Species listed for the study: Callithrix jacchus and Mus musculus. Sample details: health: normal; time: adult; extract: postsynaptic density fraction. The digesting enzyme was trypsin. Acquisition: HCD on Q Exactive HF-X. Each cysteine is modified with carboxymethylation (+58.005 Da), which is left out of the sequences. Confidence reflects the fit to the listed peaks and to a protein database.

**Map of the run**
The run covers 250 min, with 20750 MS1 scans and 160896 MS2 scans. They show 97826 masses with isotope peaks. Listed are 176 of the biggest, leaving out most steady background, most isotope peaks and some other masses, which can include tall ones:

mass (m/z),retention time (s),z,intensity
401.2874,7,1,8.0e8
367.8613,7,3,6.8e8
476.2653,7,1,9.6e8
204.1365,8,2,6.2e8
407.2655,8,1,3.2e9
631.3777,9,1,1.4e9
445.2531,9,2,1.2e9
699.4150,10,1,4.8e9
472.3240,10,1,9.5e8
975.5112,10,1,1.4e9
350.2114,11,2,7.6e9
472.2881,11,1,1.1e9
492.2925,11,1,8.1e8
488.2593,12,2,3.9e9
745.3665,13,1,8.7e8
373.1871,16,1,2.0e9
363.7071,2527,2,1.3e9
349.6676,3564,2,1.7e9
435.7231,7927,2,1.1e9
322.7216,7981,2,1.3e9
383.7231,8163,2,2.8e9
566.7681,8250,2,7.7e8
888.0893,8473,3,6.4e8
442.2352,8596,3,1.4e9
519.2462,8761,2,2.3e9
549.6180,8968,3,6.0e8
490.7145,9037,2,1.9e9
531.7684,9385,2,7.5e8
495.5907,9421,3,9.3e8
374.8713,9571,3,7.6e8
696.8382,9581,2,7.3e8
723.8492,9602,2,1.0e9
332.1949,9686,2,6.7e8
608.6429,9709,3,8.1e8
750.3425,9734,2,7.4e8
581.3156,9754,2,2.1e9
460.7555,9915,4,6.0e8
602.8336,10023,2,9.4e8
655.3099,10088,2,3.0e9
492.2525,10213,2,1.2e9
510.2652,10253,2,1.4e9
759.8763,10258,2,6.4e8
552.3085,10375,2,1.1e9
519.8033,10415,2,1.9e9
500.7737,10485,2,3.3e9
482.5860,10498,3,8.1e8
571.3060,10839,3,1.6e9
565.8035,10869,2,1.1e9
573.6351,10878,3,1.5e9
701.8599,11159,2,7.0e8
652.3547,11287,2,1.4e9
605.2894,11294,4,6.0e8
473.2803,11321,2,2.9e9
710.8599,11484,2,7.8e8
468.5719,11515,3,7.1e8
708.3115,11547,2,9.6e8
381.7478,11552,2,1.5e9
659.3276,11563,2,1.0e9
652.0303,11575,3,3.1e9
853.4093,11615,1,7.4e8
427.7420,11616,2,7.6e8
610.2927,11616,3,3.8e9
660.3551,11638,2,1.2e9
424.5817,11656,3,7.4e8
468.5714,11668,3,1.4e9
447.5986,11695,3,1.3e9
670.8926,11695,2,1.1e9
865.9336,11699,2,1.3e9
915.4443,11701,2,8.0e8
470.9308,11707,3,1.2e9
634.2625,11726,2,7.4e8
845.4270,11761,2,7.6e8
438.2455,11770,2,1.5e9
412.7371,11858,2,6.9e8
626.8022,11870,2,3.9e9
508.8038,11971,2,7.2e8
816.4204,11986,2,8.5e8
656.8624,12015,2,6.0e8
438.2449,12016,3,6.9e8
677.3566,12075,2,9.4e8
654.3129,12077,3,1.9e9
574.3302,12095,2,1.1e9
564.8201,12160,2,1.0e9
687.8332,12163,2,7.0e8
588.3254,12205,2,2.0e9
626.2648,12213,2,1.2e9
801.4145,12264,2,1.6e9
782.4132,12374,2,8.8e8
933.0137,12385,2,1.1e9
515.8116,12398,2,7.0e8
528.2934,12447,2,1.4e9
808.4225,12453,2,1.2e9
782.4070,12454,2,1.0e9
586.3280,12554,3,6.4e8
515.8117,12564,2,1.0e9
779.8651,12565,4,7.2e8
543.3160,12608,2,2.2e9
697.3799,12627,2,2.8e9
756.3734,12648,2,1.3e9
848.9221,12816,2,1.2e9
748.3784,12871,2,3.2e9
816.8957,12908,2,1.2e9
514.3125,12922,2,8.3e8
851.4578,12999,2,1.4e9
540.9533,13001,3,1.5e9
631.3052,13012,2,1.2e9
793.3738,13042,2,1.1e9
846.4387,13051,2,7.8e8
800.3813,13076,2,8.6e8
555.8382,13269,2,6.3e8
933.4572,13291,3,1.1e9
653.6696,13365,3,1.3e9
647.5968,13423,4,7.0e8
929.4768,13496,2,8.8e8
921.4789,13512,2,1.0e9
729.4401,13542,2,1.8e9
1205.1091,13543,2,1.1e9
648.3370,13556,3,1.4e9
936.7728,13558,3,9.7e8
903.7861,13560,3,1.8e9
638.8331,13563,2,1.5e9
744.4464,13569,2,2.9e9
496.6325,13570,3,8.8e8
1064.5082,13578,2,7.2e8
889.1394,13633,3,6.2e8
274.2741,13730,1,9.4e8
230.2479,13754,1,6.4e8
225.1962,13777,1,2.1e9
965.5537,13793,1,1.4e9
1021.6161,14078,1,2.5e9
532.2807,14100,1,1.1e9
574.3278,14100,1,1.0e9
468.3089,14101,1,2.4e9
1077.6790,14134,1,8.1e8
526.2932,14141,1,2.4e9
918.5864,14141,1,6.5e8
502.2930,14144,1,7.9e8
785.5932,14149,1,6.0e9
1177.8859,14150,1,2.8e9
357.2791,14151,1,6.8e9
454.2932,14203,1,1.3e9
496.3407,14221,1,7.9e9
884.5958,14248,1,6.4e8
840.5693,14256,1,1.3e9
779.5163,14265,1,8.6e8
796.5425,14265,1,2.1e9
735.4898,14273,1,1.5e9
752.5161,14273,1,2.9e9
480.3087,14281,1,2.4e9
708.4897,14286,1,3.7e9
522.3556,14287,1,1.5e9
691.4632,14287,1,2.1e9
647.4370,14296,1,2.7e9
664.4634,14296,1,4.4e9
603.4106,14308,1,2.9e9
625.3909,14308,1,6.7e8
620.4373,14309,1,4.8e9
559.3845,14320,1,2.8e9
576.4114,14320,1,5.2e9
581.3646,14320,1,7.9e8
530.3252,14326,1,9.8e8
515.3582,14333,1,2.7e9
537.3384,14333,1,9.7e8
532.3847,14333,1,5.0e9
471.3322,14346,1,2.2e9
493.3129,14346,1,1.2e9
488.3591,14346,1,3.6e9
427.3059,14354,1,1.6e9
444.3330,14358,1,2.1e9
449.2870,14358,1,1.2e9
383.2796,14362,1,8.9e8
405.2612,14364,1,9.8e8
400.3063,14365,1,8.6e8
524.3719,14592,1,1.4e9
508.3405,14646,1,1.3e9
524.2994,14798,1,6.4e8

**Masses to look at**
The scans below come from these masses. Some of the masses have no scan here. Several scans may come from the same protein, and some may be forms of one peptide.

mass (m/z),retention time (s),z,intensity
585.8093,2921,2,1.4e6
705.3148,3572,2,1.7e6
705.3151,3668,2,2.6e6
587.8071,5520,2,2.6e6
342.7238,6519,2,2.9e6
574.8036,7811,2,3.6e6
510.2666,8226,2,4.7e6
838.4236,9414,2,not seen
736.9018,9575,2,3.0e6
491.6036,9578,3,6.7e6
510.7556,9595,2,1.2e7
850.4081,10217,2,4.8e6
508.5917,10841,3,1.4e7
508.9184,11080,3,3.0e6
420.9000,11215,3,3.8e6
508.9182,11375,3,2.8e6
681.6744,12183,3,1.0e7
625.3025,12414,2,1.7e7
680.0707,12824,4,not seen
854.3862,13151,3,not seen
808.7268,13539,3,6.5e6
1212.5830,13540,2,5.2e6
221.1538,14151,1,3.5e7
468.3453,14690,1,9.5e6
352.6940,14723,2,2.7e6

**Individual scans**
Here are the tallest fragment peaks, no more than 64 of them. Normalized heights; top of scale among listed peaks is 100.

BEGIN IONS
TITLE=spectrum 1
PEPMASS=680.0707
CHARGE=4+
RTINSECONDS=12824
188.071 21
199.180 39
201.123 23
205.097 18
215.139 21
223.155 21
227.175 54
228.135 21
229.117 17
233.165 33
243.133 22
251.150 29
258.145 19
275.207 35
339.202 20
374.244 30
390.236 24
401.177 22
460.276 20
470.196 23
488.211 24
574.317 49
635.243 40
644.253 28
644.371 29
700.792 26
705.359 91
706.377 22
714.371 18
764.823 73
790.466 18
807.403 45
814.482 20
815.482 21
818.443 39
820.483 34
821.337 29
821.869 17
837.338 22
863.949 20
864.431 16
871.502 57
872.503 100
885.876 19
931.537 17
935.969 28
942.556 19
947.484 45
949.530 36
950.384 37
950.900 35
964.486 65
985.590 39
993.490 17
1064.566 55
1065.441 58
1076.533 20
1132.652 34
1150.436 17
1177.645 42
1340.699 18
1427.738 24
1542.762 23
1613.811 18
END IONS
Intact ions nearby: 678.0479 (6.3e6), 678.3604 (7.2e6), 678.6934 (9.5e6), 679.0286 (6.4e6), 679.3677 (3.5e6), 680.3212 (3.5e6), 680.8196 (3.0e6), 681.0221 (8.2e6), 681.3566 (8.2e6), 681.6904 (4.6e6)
Rank 1: REDSM[Oxidation]ADNSQHLQIEELMNALEK (prob. 0.99)
Annotation: 258.145 y2-H2O | 401.177 b3 | 460.276 y4 | 470.196 b4-H2O | 488.211 b4 | 574.317 y5 | 635.243 b5 | 644.253 b11 2+ | 700.792 b12 2+ | 705.359 y6 | 764.823 b13 2+ | 818.443 y7 | 947.484 y8 | 1076.533 y9 | 1150.436 b10
Looks chimeric with: LGGSLADSYLDEGFLLDKK, charge 3, m/z 681.02; its peaks: 228.135 b3 | 275.207 y2 | 390.236 y3 | 949.530 y8 | 1064.566 y9 | 1177.645 y10 | 1340.699 y11 | 1427.738 y12 | 1542.762 y13 | 1613.811 y14

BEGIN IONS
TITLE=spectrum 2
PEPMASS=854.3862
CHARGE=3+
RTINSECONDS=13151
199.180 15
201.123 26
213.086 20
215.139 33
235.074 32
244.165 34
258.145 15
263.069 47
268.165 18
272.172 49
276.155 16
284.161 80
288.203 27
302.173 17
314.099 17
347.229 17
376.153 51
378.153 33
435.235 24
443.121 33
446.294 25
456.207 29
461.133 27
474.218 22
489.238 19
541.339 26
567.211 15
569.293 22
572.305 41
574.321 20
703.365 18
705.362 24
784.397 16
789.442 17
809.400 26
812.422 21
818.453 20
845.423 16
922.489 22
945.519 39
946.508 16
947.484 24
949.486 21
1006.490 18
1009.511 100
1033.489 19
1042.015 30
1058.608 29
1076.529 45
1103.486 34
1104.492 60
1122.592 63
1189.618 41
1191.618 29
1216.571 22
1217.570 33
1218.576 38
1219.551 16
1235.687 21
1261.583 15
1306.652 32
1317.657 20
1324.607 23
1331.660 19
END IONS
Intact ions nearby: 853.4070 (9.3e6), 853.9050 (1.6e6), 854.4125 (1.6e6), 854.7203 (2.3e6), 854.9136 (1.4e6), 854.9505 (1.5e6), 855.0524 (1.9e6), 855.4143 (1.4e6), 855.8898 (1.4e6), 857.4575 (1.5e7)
Compared with scan 1, this peptide measures about 156.12 Da lighter. The peaks in common include scan 1's y5, y6, y7, y8 and y9.
Rank 1: EDSM[Oxidation]ADNSQHLQIEELMNALEK (prob. 0.99)
Annotation: 258.145 y2-H2O | 276.155 y2 | 314.099 b3-H2O | 461.133 b4-H2O | 574.321 y5 | 705.362 y6 | 784.397 y13 2+ | 818.453 y7 | 947.484 y8 | 1006.490 y17 2+ | 1033.489 y18-NH3 2+ | 1042.015 y18 2+ | 1076.529 y9 | 1189.618 y10 | 1216.571 y21 2+ | 1317.657 y11
Looks chimeric with: SLSDALISLQM[Oxidation]VYPR, charge 2, m/z 854.95; its peaks: 201.123 b2 | 272.172 y2 | 435.235 y3 | 474.218 b5 | 809.400 y6 | 1009.511 y8 | 1122.592 y9 | 1235.687 y10

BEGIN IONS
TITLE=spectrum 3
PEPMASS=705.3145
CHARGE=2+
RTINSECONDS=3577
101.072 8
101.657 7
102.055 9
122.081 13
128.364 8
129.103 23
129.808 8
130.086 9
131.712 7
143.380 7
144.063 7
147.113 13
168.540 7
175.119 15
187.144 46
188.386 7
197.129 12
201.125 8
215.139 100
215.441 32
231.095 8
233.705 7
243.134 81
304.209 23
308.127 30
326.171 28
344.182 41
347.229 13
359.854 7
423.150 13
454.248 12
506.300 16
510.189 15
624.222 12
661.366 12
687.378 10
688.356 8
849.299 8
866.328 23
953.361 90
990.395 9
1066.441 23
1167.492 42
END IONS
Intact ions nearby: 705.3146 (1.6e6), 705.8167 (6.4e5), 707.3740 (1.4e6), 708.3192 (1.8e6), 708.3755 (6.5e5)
Rank 1: LETLSNQNSDCK (prob. 0.99)
Annotation: 101.072 imm. Q | 102.055 imm. E | 129.103 y1-H2O | 130.086 y1-NH3 | 147.113 y1 | 201.125 int LS | 215.139 a2 | 231.095 int ET | 243.134 b2 | 308.127 y2 | 326.171 b3-H2O | 344.182 b3 | 423.150 y3 | 510.189 y4 | 624.222 y5 | 849.299 y7-NH3 | 866.328 y7 | 953.361 y8 | 1066.441 y9 | 1167.492 y10

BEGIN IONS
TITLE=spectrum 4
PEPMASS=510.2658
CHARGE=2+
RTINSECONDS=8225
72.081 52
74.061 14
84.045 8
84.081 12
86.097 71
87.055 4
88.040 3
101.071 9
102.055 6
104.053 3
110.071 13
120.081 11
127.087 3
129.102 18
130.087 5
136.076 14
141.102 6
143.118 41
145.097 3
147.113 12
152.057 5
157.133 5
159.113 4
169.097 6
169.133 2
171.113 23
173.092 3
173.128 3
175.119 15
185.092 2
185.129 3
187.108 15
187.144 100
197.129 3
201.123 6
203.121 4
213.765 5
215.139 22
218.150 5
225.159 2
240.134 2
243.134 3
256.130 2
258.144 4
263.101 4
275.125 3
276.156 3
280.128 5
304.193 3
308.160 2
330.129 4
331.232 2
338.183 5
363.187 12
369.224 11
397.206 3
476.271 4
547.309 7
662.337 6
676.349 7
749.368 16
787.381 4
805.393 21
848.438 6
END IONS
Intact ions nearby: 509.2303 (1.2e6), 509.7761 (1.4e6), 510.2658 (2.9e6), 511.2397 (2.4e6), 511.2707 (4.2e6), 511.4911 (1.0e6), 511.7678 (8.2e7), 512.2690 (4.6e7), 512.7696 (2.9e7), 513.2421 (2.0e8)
Rank 1: TLEEALSEK (prob. 0.99)
Annotation: 74.061 a1 | 84.045 imm. E-H2O | 84.081 imm. K-NH3 | 86.097 imm. L/I | 102.055 imm. E | 129.102 y1-H2O | 130.087 y1-NH3 | 147.113 y1 | 157.133 int AL-CO | 173.128 int LS-CO | 185.129 int AL | 187.144 a2 | 197.129 b2-H2O | 201.123 int LS | 215.139 b2 | 243.134 int LE | 258.144 y2-H2O | 276.156 y2 | 330.129 int EEA | 363.187 y3 | 476.271 y4 | 547.309 y5 | 676.349 y6 | 787.381 y7-H2O | 805.393 y7

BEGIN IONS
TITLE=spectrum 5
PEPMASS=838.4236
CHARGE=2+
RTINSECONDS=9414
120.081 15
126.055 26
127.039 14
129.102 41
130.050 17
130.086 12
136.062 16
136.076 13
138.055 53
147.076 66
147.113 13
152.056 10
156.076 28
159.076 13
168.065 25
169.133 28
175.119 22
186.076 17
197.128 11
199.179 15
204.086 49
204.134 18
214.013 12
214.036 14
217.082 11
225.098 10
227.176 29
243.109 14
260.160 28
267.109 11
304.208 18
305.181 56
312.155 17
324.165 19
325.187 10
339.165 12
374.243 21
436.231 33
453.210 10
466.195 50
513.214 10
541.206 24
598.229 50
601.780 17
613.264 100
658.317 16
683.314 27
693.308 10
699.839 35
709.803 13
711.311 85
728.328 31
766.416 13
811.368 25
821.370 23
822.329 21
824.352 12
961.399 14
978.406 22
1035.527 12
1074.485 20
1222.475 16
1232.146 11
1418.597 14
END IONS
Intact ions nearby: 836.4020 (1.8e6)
Rank 1: VSHEENQHLQLTIQ (prob. 0.99)
Annotation: 130.050 y1-NH3 | 147.076 y1 | 260.160 y2 | 324.165 b3 | 453.210 b4 | 601.780 b10 2+ | 658.317 b11 2+ | 699.839 b12-H2O 2+ | 824.352 b7 | 961.399 b8 | 1074.485 b9

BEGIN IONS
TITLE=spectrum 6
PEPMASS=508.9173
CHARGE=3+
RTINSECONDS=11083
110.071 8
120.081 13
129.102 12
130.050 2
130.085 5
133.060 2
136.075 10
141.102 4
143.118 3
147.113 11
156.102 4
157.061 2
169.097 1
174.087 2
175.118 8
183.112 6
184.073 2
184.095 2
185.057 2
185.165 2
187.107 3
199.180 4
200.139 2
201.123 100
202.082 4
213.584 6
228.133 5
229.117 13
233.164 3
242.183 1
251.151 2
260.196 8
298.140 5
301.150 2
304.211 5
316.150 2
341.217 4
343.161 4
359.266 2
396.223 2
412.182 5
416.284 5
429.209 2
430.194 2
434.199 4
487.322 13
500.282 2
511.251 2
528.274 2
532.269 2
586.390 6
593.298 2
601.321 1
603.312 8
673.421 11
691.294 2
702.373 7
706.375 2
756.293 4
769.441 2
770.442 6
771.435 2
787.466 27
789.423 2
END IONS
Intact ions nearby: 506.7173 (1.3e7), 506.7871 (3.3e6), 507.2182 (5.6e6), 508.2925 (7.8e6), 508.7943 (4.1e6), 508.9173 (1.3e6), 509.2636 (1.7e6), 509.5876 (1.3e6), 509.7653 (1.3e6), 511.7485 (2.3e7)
Rank 1: DLNHLLQQESGN[Deamidated]R (prob. 0.45)
Annotation: 110.071 imm. H | 174.087 y3 2+ | 175.118 y1 | 201.123 a2 | 229.117 b2 | 343.161 b3 | 434.199 y4 | 593.298 b5 | 691.294 y6 | 706.375 b6

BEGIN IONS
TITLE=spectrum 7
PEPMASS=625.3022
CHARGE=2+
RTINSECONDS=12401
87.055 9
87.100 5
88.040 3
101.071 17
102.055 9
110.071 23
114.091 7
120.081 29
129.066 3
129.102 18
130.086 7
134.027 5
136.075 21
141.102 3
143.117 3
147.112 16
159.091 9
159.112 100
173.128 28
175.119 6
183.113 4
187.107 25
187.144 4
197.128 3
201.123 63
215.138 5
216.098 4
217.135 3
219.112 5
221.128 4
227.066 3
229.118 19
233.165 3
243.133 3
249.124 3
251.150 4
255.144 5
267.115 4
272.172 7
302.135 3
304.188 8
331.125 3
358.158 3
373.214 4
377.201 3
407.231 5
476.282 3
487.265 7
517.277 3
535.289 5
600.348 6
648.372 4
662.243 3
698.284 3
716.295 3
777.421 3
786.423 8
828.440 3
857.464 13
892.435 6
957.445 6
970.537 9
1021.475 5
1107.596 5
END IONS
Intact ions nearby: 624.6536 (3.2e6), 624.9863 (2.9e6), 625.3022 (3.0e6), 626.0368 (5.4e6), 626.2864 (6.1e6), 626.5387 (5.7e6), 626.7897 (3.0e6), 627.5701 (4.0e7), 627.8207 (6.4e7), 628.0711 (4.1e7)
Rank 1: DLEDEIQM[Oxidation]LK (prob. 0.99)
Annotation: 88.040 a1 | 101.071 imm. Q | 102.055 imm. E | 129.102 y1-H2O | 130.086 y1-NH3 | 147.112 y1 | 201.123 a2 | 229.118 b2 | 358.158 b3 | 407.231 y3 | 517.277 y4-H2O | 535.289 y4 | 648.372 y5 | 777.421 y6 | 828.440 y7-CH4SO | 892.435 y7 | 1021.475 y8

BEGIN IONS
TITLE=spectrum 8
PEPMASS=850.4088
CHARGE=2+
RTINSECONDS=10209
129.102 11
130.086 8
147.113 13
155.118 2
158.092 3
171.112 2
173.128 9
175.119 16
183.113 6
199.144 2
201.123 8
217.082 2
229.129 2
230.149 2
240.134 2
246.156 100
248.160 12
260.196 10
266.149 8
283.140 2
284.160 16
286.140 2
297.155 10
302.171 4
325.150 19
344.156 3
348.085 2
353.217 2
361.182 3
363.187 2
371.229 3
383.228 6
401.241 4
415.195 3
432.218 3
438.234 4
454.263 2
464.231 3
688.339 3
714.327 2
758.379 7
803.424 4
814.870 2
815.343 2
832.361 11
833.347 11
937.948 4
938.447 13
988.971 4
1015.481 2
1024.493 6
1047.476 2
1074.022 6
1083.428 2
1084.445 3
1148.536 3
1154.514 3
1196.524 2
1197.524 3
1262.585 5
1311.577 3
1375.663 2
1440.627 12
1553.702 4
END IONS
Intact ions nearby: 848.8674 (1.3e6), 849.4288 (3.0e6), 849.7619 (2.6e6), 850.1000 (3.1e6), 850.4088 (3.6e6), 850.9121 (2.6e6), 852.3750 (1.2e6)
Rank 1: AN[Ammonia-loss]GVLNTEDREEEIK (prob. 0.70)
Annotation: 129.102 y1-H2O | 130.086 y1-NH3 | 147.113 y1 | 260.196 y2 | 297.155 a4 | 325.150 b4 | 371.229 y3-H2O | 415.195 int REE | 438.234 b5 | 688.339 y11 2+ | 803.424 y6 | 1148.536 y9 | 1262.585 y10 | 1311.577 b12 | 1375.663 y11 | 1440.627 b13 | 1553.702 b14

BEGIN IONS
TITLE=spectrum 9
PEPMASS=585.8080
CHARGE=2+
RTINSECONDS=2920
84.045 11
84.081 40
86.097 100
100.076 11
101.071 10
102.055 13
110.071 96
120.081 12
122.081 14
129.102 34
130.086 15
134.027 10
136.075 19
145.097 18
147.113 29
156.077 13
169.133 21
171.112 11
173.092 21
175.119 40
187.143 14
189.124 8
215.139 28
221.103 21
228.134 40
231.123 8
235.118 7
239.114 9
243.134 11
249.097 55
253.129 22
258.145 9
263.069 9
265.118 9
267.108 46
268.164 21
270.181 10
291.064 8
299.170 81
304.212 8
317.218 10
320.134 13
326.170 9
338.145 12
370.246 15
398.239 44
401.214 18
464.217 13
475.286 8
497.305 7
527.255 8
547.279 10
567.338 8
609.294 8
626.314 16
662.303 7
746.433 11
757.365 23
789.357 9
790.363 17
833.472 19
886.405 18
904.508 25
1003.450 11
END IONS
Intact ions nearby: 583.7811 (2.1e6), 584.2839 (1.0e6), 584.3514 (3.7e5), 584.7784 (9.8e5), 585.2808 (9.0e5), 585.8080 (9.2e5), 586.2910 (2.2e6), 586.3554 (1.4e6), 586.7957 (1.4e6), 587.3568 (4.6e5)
Rank 1: EHASSLASAGLK (prob. 0.99)
Annotation: 84.045 imm. E-H2O | 84.081 imm. K-NH3 | 86.097 imm. L/I | 102.055 a1 | 110.071 imm. H | 129.102 y1-H2O | 130.086 y1-NH3 | 147.113 y1 | 239.114 a2 | 249.097 b2-H2O | 267.108 b2 | 317.218 y3 | 320.134 b3-H2O | 338.145 b3 | 370.246 y4-H2O | 475.286 y5 | 746.433 y8 | 833.472 y9 | 904.508 y10

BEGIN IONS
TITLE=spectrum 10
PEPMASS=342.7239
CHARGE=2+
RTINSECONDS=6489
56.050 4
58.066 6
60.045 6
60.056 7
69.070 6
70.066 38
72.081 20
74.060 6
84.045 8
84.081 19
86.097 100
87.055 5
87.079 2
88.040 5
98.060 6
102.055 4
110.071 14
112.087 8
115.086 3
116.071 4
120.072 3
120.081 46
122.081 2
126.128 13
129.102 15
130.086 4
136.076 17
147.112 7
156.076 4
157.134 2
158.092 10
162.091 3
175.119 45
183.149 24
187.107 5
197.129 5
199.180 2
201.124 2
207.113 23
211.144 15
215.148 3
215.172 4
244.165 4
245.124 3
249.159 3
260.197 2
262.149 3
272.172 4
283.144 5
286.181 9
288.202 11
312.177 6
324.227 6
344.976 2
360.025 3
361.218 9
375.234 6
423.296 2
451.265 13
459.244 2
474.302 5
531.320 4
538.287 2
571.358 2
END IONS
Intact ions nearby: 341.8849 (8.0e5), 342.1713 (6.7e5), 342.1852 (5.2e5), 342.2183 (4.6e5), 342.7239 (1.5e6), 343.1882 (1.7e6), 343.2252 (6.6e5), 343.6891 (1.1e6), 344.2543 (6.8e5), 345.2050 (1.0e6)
Rank 1: not identified

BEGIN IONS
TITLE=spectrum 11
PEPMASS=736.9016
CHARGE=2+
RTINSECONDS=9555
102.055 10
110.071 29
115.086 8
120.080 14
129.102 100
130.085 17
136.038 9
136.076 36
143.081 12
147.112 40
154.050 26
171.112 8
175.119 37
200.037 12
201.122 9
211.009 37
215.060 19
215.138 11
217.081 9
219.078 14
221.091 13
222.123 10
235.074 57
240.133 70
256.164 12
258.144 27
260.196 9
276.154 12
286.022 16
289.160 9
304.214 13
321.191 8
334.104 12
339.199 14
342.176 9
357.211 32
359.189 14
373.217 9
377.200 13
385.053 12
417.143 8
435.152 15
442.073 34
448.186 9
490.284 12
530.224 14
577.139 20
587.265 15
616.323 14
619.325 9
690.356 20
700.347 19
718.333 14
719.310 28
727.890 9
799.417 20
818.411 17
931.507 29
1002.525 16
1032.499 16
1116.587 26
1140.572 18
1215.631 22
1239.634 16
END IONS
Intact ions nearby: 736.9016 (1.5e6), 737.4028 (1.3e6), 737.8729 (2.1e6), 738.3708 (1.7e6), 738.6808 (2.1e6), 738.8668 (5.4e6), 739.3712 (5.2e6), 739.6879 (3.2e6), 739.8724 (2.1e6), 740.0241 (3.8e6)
Rank 1: EKVNALQAELTEK (prob. 0.99)
Annotation: 102.055 a1 | 129.102 y1-H2O | 130.085 y1-NH3 | 147.112 y1 | 240.133 b2-H2O | 258.144 b2 | 276.154 y2 | 339.199 b3-H2O | 357.211 b3 | 359.189 y3-H2O | 377.200 y3 | 490.284 y4 | 619.325 y5 | 690.356 y6 | 727.890 p-H2O 2+ | 818.411 y7 | 931.507 y8 | 1002.525 y9 | 1116.587 y10 | 1215.631 y11

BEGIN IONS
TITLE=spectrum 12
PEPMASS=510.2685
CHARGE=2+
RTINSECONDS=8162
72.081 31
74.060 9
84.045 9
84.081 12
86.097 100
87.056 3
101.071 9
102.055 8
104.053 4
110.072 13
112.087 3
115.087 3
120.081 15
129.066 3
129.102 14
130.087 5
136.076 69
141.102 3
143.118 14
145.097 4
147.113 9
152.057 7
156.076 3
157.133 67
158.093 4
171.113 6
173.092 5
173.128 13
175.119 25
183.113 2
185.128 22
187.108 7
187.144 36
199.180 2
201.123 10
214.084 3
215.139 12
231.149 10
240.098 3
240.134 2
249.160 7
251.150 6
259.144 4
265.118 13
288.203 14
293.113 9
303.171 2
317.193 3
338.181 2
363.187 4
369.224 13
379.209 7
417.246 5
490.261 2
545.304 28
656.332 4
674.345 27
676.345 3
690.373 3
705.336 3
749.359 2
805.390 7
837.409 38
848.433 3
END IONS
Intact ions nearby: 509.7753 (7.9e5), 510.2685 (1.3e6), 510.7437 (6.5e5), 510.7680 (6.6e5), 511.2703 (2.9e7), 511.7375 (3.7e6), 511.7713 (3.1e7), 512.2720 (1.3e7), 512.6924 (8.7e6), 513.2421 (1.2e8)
Rank 1: TLEEALSEK (prob. 0.35)
Annotation: 74.060 a1 | 84.045 imm. E-H2O | 84.081 imm. K-NH3 | 86.097 imm. L/I | 102.055 imm. E | 129.102 y1-H2O | 130.087 y1-NH3 | 147.113 y1 | 187.144 a2 | 215.139 b2 | 363.187 y3 | 676.345 y6 | 805.390 y7

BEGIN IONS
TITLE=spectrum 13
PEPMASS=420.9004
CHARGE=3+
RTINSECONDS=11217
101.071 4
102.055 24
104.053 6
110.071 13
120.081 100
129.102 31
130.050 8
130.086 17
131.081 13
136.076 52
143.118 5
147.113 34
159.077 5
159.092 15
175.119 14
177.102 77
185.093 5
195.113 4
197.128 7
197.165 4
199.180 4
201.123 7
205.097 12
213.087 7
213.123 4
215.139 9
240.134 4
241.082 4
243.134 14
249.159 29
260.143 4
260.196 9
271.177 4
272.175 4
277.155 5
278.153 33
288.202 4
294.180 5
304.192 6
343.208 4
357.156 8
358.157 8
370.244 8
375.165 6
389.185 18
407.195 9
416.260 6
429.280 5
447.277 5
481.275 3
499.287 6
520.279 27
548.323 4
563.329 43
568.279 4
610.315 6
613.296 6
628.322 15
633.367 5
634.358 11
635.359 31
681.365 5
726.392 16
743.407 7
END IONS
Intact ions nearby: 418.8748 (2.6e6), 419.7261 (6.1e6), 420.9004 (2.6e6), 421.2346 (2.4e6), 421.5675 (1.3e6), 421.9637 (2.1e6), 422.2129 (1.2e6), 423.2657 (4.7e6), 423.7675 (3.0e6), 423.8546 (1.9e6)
Rank 1: KQLEEILEMK (prob. 0.99)
Annotation: 101.071 imm. Q | 102.055 imm. E | 104.053 imm. M | 120.081 b2-H2O 2+ | 129.102 y1-H2O | 130.086 y1-NH3 | 147.113 y1 | 240.134 b2-NH3 | 260.143 y2-H2O | 278.153 y2 | 370.244 b3 | 389.185 y3-H2O | 407.195 y3 | 481.275 b4-H2O | 499.287 b4 | 520.279 y4 | 610.315 b5-H2O | 633.367 y5

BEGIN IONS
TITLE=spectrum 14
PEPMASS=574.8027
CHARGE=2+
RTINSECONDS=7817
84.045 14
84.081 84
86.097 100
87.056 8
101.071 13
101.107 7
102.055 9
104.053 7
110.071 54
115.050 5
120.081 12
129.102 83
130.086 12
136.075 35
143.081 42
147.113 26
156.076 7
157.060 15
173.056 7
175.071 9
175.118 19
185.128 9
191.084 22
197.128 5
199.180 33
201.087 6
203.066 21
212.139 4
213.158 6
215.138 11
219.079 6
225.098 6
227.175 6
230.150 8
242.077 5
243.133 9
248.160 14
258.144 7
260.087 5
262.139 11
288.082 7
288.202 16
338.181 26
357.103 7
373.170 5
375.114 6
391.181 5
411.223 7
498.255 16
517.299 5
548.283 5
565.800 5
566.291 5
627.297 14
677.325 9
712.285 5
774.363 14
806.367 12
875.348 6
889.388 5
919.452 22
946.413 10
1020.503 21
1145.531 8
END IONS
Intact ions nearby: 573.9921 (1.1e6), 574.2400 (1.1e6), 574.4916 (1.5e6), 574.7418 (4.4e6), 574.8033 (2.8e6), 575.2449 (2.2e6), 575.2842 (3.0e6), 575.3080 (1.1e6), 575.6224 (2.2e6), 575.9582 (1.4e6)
Rank 1: KTLEEMELR (prob. 0.99)
Annotation: 84.045 imm. E-H2O | 84.081 imm. K-NH3 | 86.097 imm. L/I | 101.107 a1 | 102.055 imm. E | 104.053 imm. M | 175.118 y1 | 212.139 b2-H2O | 230.150 b2 | 288.202 y2 | 548.283 y4 | 565.800 p-H2O 2+ | 566.291 p-NH3 2+ | 677.325 y5 | 806.367 y6 | 919.452 y7 | 1020.503 y8

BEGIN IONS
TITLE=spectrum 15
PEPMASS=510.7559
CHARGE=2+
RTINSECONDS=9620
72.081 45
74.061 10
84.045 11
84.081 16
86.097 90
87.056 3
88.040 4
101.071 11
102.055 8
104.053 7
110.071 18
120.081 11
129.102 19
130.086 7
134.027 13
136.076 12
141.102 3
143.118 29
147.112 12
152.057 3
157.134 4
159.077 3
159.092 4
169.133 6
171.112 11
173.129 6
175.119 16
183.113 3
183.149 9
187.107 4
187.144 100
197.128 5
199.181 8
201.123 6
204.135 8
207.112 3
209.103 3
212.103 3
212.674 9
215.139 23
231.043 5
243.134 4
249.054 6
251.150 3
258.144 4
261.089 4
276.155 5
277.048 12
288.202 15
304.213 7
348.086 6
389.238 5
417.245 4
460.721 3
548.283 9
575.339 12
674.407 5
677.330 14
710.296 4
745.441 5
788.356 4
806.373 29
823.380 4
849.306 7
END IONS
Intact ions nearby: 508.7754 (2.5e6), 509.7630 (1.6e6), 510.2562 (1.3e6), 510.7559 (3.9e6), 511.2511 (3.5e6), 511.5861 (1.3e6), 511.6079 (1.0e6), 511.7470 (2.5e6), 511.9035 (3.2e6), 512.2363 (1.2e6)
Against scan 14, the neutral mass is about 128.09 Da lighter. Recurring here: scan 14's y1, y2, y4, y5 and y6.
Rank 1: TLEEMELR (prob. 0.99)
Annotation: 74.061 a1 | 84.045 imm. E-H2O | 86.097 imm. L/I | 102.055 imm. E | 104.053 imm. M | 175.119 y1 | 187.144 a2 | 197.128 b2-H2O | 215.139 b2 | 243.134 int LE | 261.089 int EM | 288.202 y2 | 417.245 y3 | 548.283 y4 | 677.330 y5 | 788.356 y6-H2O | 806.373 y6

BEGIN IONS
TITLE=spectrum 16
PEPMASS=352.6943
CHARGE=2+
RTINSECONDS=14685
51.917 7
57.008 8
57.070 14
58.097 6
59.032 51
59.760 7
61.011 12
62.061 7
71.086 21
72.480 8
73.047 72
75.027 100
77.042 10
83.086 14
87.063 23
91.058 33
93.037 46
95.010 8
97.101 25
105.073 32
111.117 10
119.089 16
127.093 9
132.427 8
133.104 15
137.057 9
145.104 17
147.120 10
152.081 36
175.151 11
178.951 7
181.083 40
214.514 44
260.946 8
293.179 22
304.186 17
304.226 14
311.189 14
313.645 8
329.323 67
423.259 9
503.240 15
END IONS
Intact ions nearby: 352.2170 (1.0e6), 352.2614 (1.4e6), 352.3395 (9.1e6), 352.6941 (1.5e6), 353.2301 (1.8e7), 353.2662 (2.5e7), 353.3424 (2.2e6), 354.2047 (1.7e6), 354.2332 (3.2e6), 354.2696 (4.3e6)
Rank 1: unidentified

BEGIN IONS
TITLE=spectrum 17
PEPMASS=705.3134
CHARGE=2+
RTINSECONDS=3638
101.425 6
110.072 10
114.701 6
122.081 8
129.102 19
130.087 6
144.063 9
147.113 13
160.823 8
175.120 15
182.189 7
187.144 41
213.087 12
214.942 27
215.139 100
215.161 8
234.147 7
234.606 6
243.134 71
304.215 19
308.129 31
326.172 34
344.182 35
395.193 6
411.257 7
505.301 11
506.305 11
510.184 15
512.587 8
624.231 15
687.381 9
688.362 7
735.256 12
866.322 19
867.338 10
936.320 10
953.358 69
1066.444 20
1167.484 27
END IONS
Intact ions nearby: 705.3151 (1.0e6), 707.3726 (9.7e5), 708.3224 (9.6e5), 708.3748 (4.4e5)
Same precursor as scan 3. Shared peaks include scan 3's y1, y2, y4, y5, y7, y8, y9 and y10.
Rank 1: LETLSNQNSDCK (prob. 0.99)
Annotation: 129.102 y1-H2O | 130.087 y1-NH3 | 147.113 y1 | 215.139 a2 | 243.134 b2 | 308.129 y2 | 326.172 b3-H2O | 344.182 b3 | 510.184 y4 | 624.231 y5 | 735.256 y6-NH3 | 866.322 y7 | 936.320 y8-NH3 | 953.358 y8 | 1066.444 y9 | 1167.484 y10

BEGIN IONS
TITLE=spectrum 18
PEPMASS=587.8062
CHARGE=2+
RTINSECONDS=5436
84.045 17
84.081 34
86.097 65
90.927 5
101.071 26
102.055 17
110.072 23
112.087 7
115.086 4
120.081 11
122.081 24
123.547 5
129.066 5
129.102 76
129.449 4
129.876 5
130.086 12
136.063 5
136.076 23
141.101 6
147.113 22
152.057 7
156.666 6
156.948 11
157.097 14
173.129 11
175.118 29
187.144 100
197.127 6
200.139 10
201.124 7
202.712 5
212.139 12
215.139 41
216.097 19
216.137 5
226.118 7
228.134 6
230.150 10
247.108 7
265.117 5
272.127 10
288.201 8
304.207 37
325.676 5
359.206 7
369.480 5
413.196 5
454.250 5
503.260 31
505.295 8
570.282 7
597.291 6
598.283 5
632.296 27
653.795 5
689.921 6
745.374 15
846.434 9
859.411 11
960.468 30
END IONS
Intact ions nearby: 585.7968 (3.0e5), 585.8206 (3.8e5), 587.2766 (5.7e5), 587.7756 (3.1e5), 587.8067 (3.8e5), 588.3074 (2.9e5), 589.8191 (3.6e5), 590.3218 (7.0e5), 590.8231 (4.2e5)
Rank 1: TITNLEGSPSR (prob. 0.99)
Annotation: 84.045 imm. E-H2O | 86.097 imm. L/I | 102.055 imm. E | 112.087 imm. R-NH3 | 175.118 y1 | 187.144 a2 | 197.127 b2-H2O | 215.139 b2 | 359.206 y3 | 413.196 b4-NH3 | 503.260 y5 | 632.296 y6 | 745.374 y7 | 859.411 y8 | 960.468 y9

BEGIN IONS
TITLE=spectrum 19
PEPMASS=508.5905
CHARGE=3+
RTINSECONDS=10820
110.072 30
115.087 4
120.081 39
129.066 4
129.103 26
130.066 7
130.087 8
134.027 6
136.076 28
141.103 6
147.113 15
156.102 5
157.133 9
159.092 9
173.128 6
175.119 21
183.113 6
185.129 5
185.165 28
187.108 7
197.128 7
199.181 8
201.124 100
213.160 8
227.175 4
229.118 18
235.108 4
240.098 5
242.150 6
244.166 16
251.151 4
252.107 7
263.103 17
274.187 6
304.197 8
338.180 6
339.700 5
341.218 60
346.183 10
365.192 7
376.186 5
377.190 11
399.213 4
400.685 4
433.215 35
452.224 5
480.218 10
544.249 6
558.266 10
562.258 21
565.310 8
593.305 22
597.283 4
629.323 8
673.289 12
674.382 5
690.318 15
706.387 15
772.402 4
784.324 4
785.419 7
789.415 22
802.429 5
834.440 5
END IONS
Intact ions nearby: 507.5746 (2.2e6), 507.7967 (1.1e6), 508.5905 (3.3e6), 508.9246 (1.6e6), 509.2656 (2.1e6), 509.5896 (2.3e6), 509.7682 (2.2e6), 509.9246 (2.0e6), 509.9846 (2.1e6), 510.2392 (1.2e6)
Rank 1: DLNHLLQQESGNR (prob. 0.99)
Annotation: 110.072 imm. H | 175.119 y1 | 201.124 a2 | 229.118 b2 | 346.183 y3 | 365.192 int LNH | 400.685 y7-H2O 2+ | 433.215 y4 | 452.224 a4 | 480.218 b4 | 544.249 y5-H2O | 562.258 y5 | 565.310 a5 | 593.305 b5 | 673.289 y6-NH3 | 690.318 y6 | 706.387 b6 | 834.440 b7

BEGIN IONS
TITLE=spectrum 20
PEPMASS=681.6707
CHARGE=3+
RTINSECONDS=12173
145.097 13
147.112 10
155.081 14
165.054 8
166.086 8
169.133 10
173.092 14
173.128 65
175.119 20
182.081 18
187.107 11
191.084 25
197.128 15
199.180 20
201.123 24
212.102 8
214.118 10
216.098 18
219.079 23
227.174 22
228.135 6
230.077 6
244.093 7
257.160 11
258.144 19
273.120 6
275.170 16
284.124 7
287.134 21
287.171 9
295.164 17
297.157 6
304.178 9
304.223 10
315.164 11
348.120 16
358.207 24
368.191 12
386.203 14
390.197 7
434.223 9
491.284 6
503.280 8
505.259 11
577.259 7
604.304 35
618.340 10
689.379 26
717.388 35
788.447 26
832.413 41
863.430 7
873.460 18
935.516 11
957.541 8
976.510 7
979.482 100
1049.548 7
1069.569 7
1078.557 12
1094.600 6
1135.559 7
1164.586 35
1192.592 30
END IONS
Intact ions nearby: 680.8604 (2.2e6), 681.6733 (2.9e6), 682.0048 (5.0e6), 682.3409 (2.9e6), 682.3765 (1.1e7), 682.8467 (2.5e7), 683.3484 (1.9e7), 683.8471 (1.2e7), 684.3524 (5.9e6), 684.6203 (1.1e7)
Rank 1: M[Oxidation]AEAESQVSHLEVILDQK (prob. 0.90)
Annotation: 147.112 y1 | 155.081 b2-CH4SO | 191.084 a2 | 219.079 b2 | 257.160 y2-H2O | 258.144 y2-NH3 | 275.170 y2 | 284.124 b3-CH4SO | 348.120 b3 | 390.197 y3 | 503.280 y4

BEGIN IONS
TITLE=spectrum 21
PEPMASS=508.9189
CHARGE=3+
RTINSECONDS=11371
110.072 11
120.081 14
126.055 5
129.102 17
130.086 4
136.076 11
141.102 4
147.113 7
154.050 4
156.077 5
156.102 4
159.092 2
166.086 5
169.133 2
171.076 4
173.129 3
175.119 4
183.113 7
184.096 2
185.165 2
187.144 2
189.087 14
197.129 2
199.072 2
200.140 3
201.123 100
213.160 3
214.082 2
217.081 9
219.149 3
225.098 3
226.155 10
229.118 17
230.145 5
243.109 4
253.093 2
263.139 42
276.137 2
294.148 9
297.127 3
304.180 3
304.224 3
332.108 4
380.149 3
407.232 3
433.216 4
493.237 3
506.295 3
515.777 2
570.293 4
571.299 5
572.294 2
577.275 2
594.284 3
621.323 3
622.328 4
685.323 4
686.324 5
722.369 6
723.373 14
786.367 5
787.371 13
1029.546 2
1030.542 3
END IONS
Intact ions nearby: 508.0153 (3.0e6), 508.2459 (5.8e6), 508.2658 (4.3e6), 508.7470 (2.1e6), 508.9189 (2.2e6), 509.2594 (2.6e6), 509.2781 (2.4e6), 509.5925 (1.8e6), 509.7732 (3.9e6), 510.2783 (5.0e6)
Rank 1: no peptide assigned

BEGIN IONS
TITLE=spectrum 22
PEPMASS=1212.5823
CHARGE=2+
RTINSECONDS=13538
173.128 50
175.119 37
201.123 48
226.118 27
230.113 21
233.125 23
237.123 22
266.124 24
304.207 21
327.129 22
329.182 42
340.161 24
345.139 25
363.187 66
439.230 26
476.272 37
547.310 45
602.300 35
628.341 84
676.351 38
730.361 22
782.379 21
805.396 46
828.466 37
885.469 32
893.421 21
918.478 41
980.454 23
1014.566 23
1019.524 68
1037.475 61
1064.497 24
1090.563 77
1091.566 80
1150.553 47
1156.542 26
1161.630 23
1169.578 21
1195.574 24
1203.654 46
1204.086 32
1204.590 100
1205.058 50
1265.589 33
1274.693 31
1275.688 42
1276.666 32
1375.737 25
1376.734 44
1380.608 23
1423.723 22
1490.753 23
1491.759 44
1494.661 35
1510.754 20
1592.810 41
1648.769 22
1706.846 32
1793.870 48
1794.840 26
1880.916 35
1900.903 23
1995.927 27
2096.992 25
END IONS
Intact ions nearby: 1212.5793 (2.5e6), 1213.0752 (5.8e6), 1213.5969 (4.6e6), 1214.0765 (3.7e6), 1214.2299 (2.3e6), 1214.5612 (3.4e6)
Relative to scan 4, this peptide measures about 1404.63 Da heavier. Shared peaks include that scan's y3, y4, y5, y6 and y7.
Rank 1: SLQTDSSNTDTALATLEEALSEK (prob. 0.99)
Annotation: 173.128 a2 | 201.123 b2 | 327.129 int QTD-H2O | 329.182 b3 | 345.139 int QTD | 363.187 y3 | 476.272 y4 | 547.310 y5 | 676.351 y6 | 805.396 y7 | 918.478 y8 | 1019.524 y9 | 1090.563 y10 | 1091.566 y10 M+1 | 1203.654 y11 | 1204.086 p-NH3 2+ | 1274.693 y12 | 1275.688 y12 M+1 | 1375.737 y13 | 1490.753 y14

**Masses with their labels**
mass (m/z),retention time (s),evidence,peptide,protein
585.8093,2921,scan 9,EHASSLASAGLK,ERC2
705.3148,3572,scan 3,LETLSNQNSDCK,ERC2
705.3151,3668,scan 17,LETLSNQNSDCK,ERC2
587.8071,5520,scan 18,TITNLEGSPSR,ERC2
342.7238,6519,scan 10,unknown,-
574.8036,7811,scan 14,KTLEEMELR,ERC2 (or a close relative)
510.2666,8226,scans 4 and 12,TLEEALSEK,ERC2
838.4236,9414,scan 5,VSHEENQHLQLTIQ,ERC2
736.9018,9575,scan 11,EKVNALQAELTEK,ERC2
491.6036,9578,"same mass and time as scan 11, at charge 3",EKVNALQAELTEK,ERC2
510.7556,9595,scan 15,TLEEMELR,ERC2 (or a close relative)
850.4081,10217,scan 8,AN[Ammonia-loss]GVLNTEDREEEIK (uncertain),"ERC2, if the peptide is right"
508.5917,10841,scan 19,DLNHLLQQESGNR,ERC2
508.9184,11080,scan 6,DLNHLLQQESGN[Deamidated]R (only a guess),"ERC2, if the peptide is right"
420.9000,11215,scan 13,KQLEEILEMK,ERC2
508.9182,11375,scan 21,unknown,-
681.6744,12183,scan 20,M[Oxidation]AEAESQVSHLEVILDQK,ERC2
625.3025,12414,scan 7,DLEDEIQM[Oxidation]LK,ERC2
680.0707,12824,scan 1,REDSM[Oxidation]ADNSQHLQIEELMNALEK,ERC2
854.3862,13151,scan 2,EDSM[Oxidation]ADNSQHLQIEELMNALEK,ERC2
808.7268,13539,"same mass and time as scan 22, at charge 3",SLQTDSSNTDTALATLEEALSEK,ERC2
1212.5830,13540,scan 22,SLQTDSSNTDTALATLEEALSEK,ERC2
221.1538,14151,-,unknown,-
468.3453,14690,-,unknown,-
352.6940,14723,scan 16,unknown,-

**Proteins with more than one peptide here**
- Scans 1, 2, 3, 4, 5, 7, 9, 11, 13, 14, 15, 17, 18, 19, 20 and 22: 15 peptides of ELKS/RAB6-interacting/CAST family member 2 (ERC2, U3F3R9). These scans cover residues 7-17, 213-226, 237-249, 282-290, 332-349, 396-405, 457-468, 571-593, 627-639, 648-659, 789-811 and 846-855 of its 957 residues. 2 of the peptides could also come from a close relative. Scans 6, 8 and 12 may belong here too.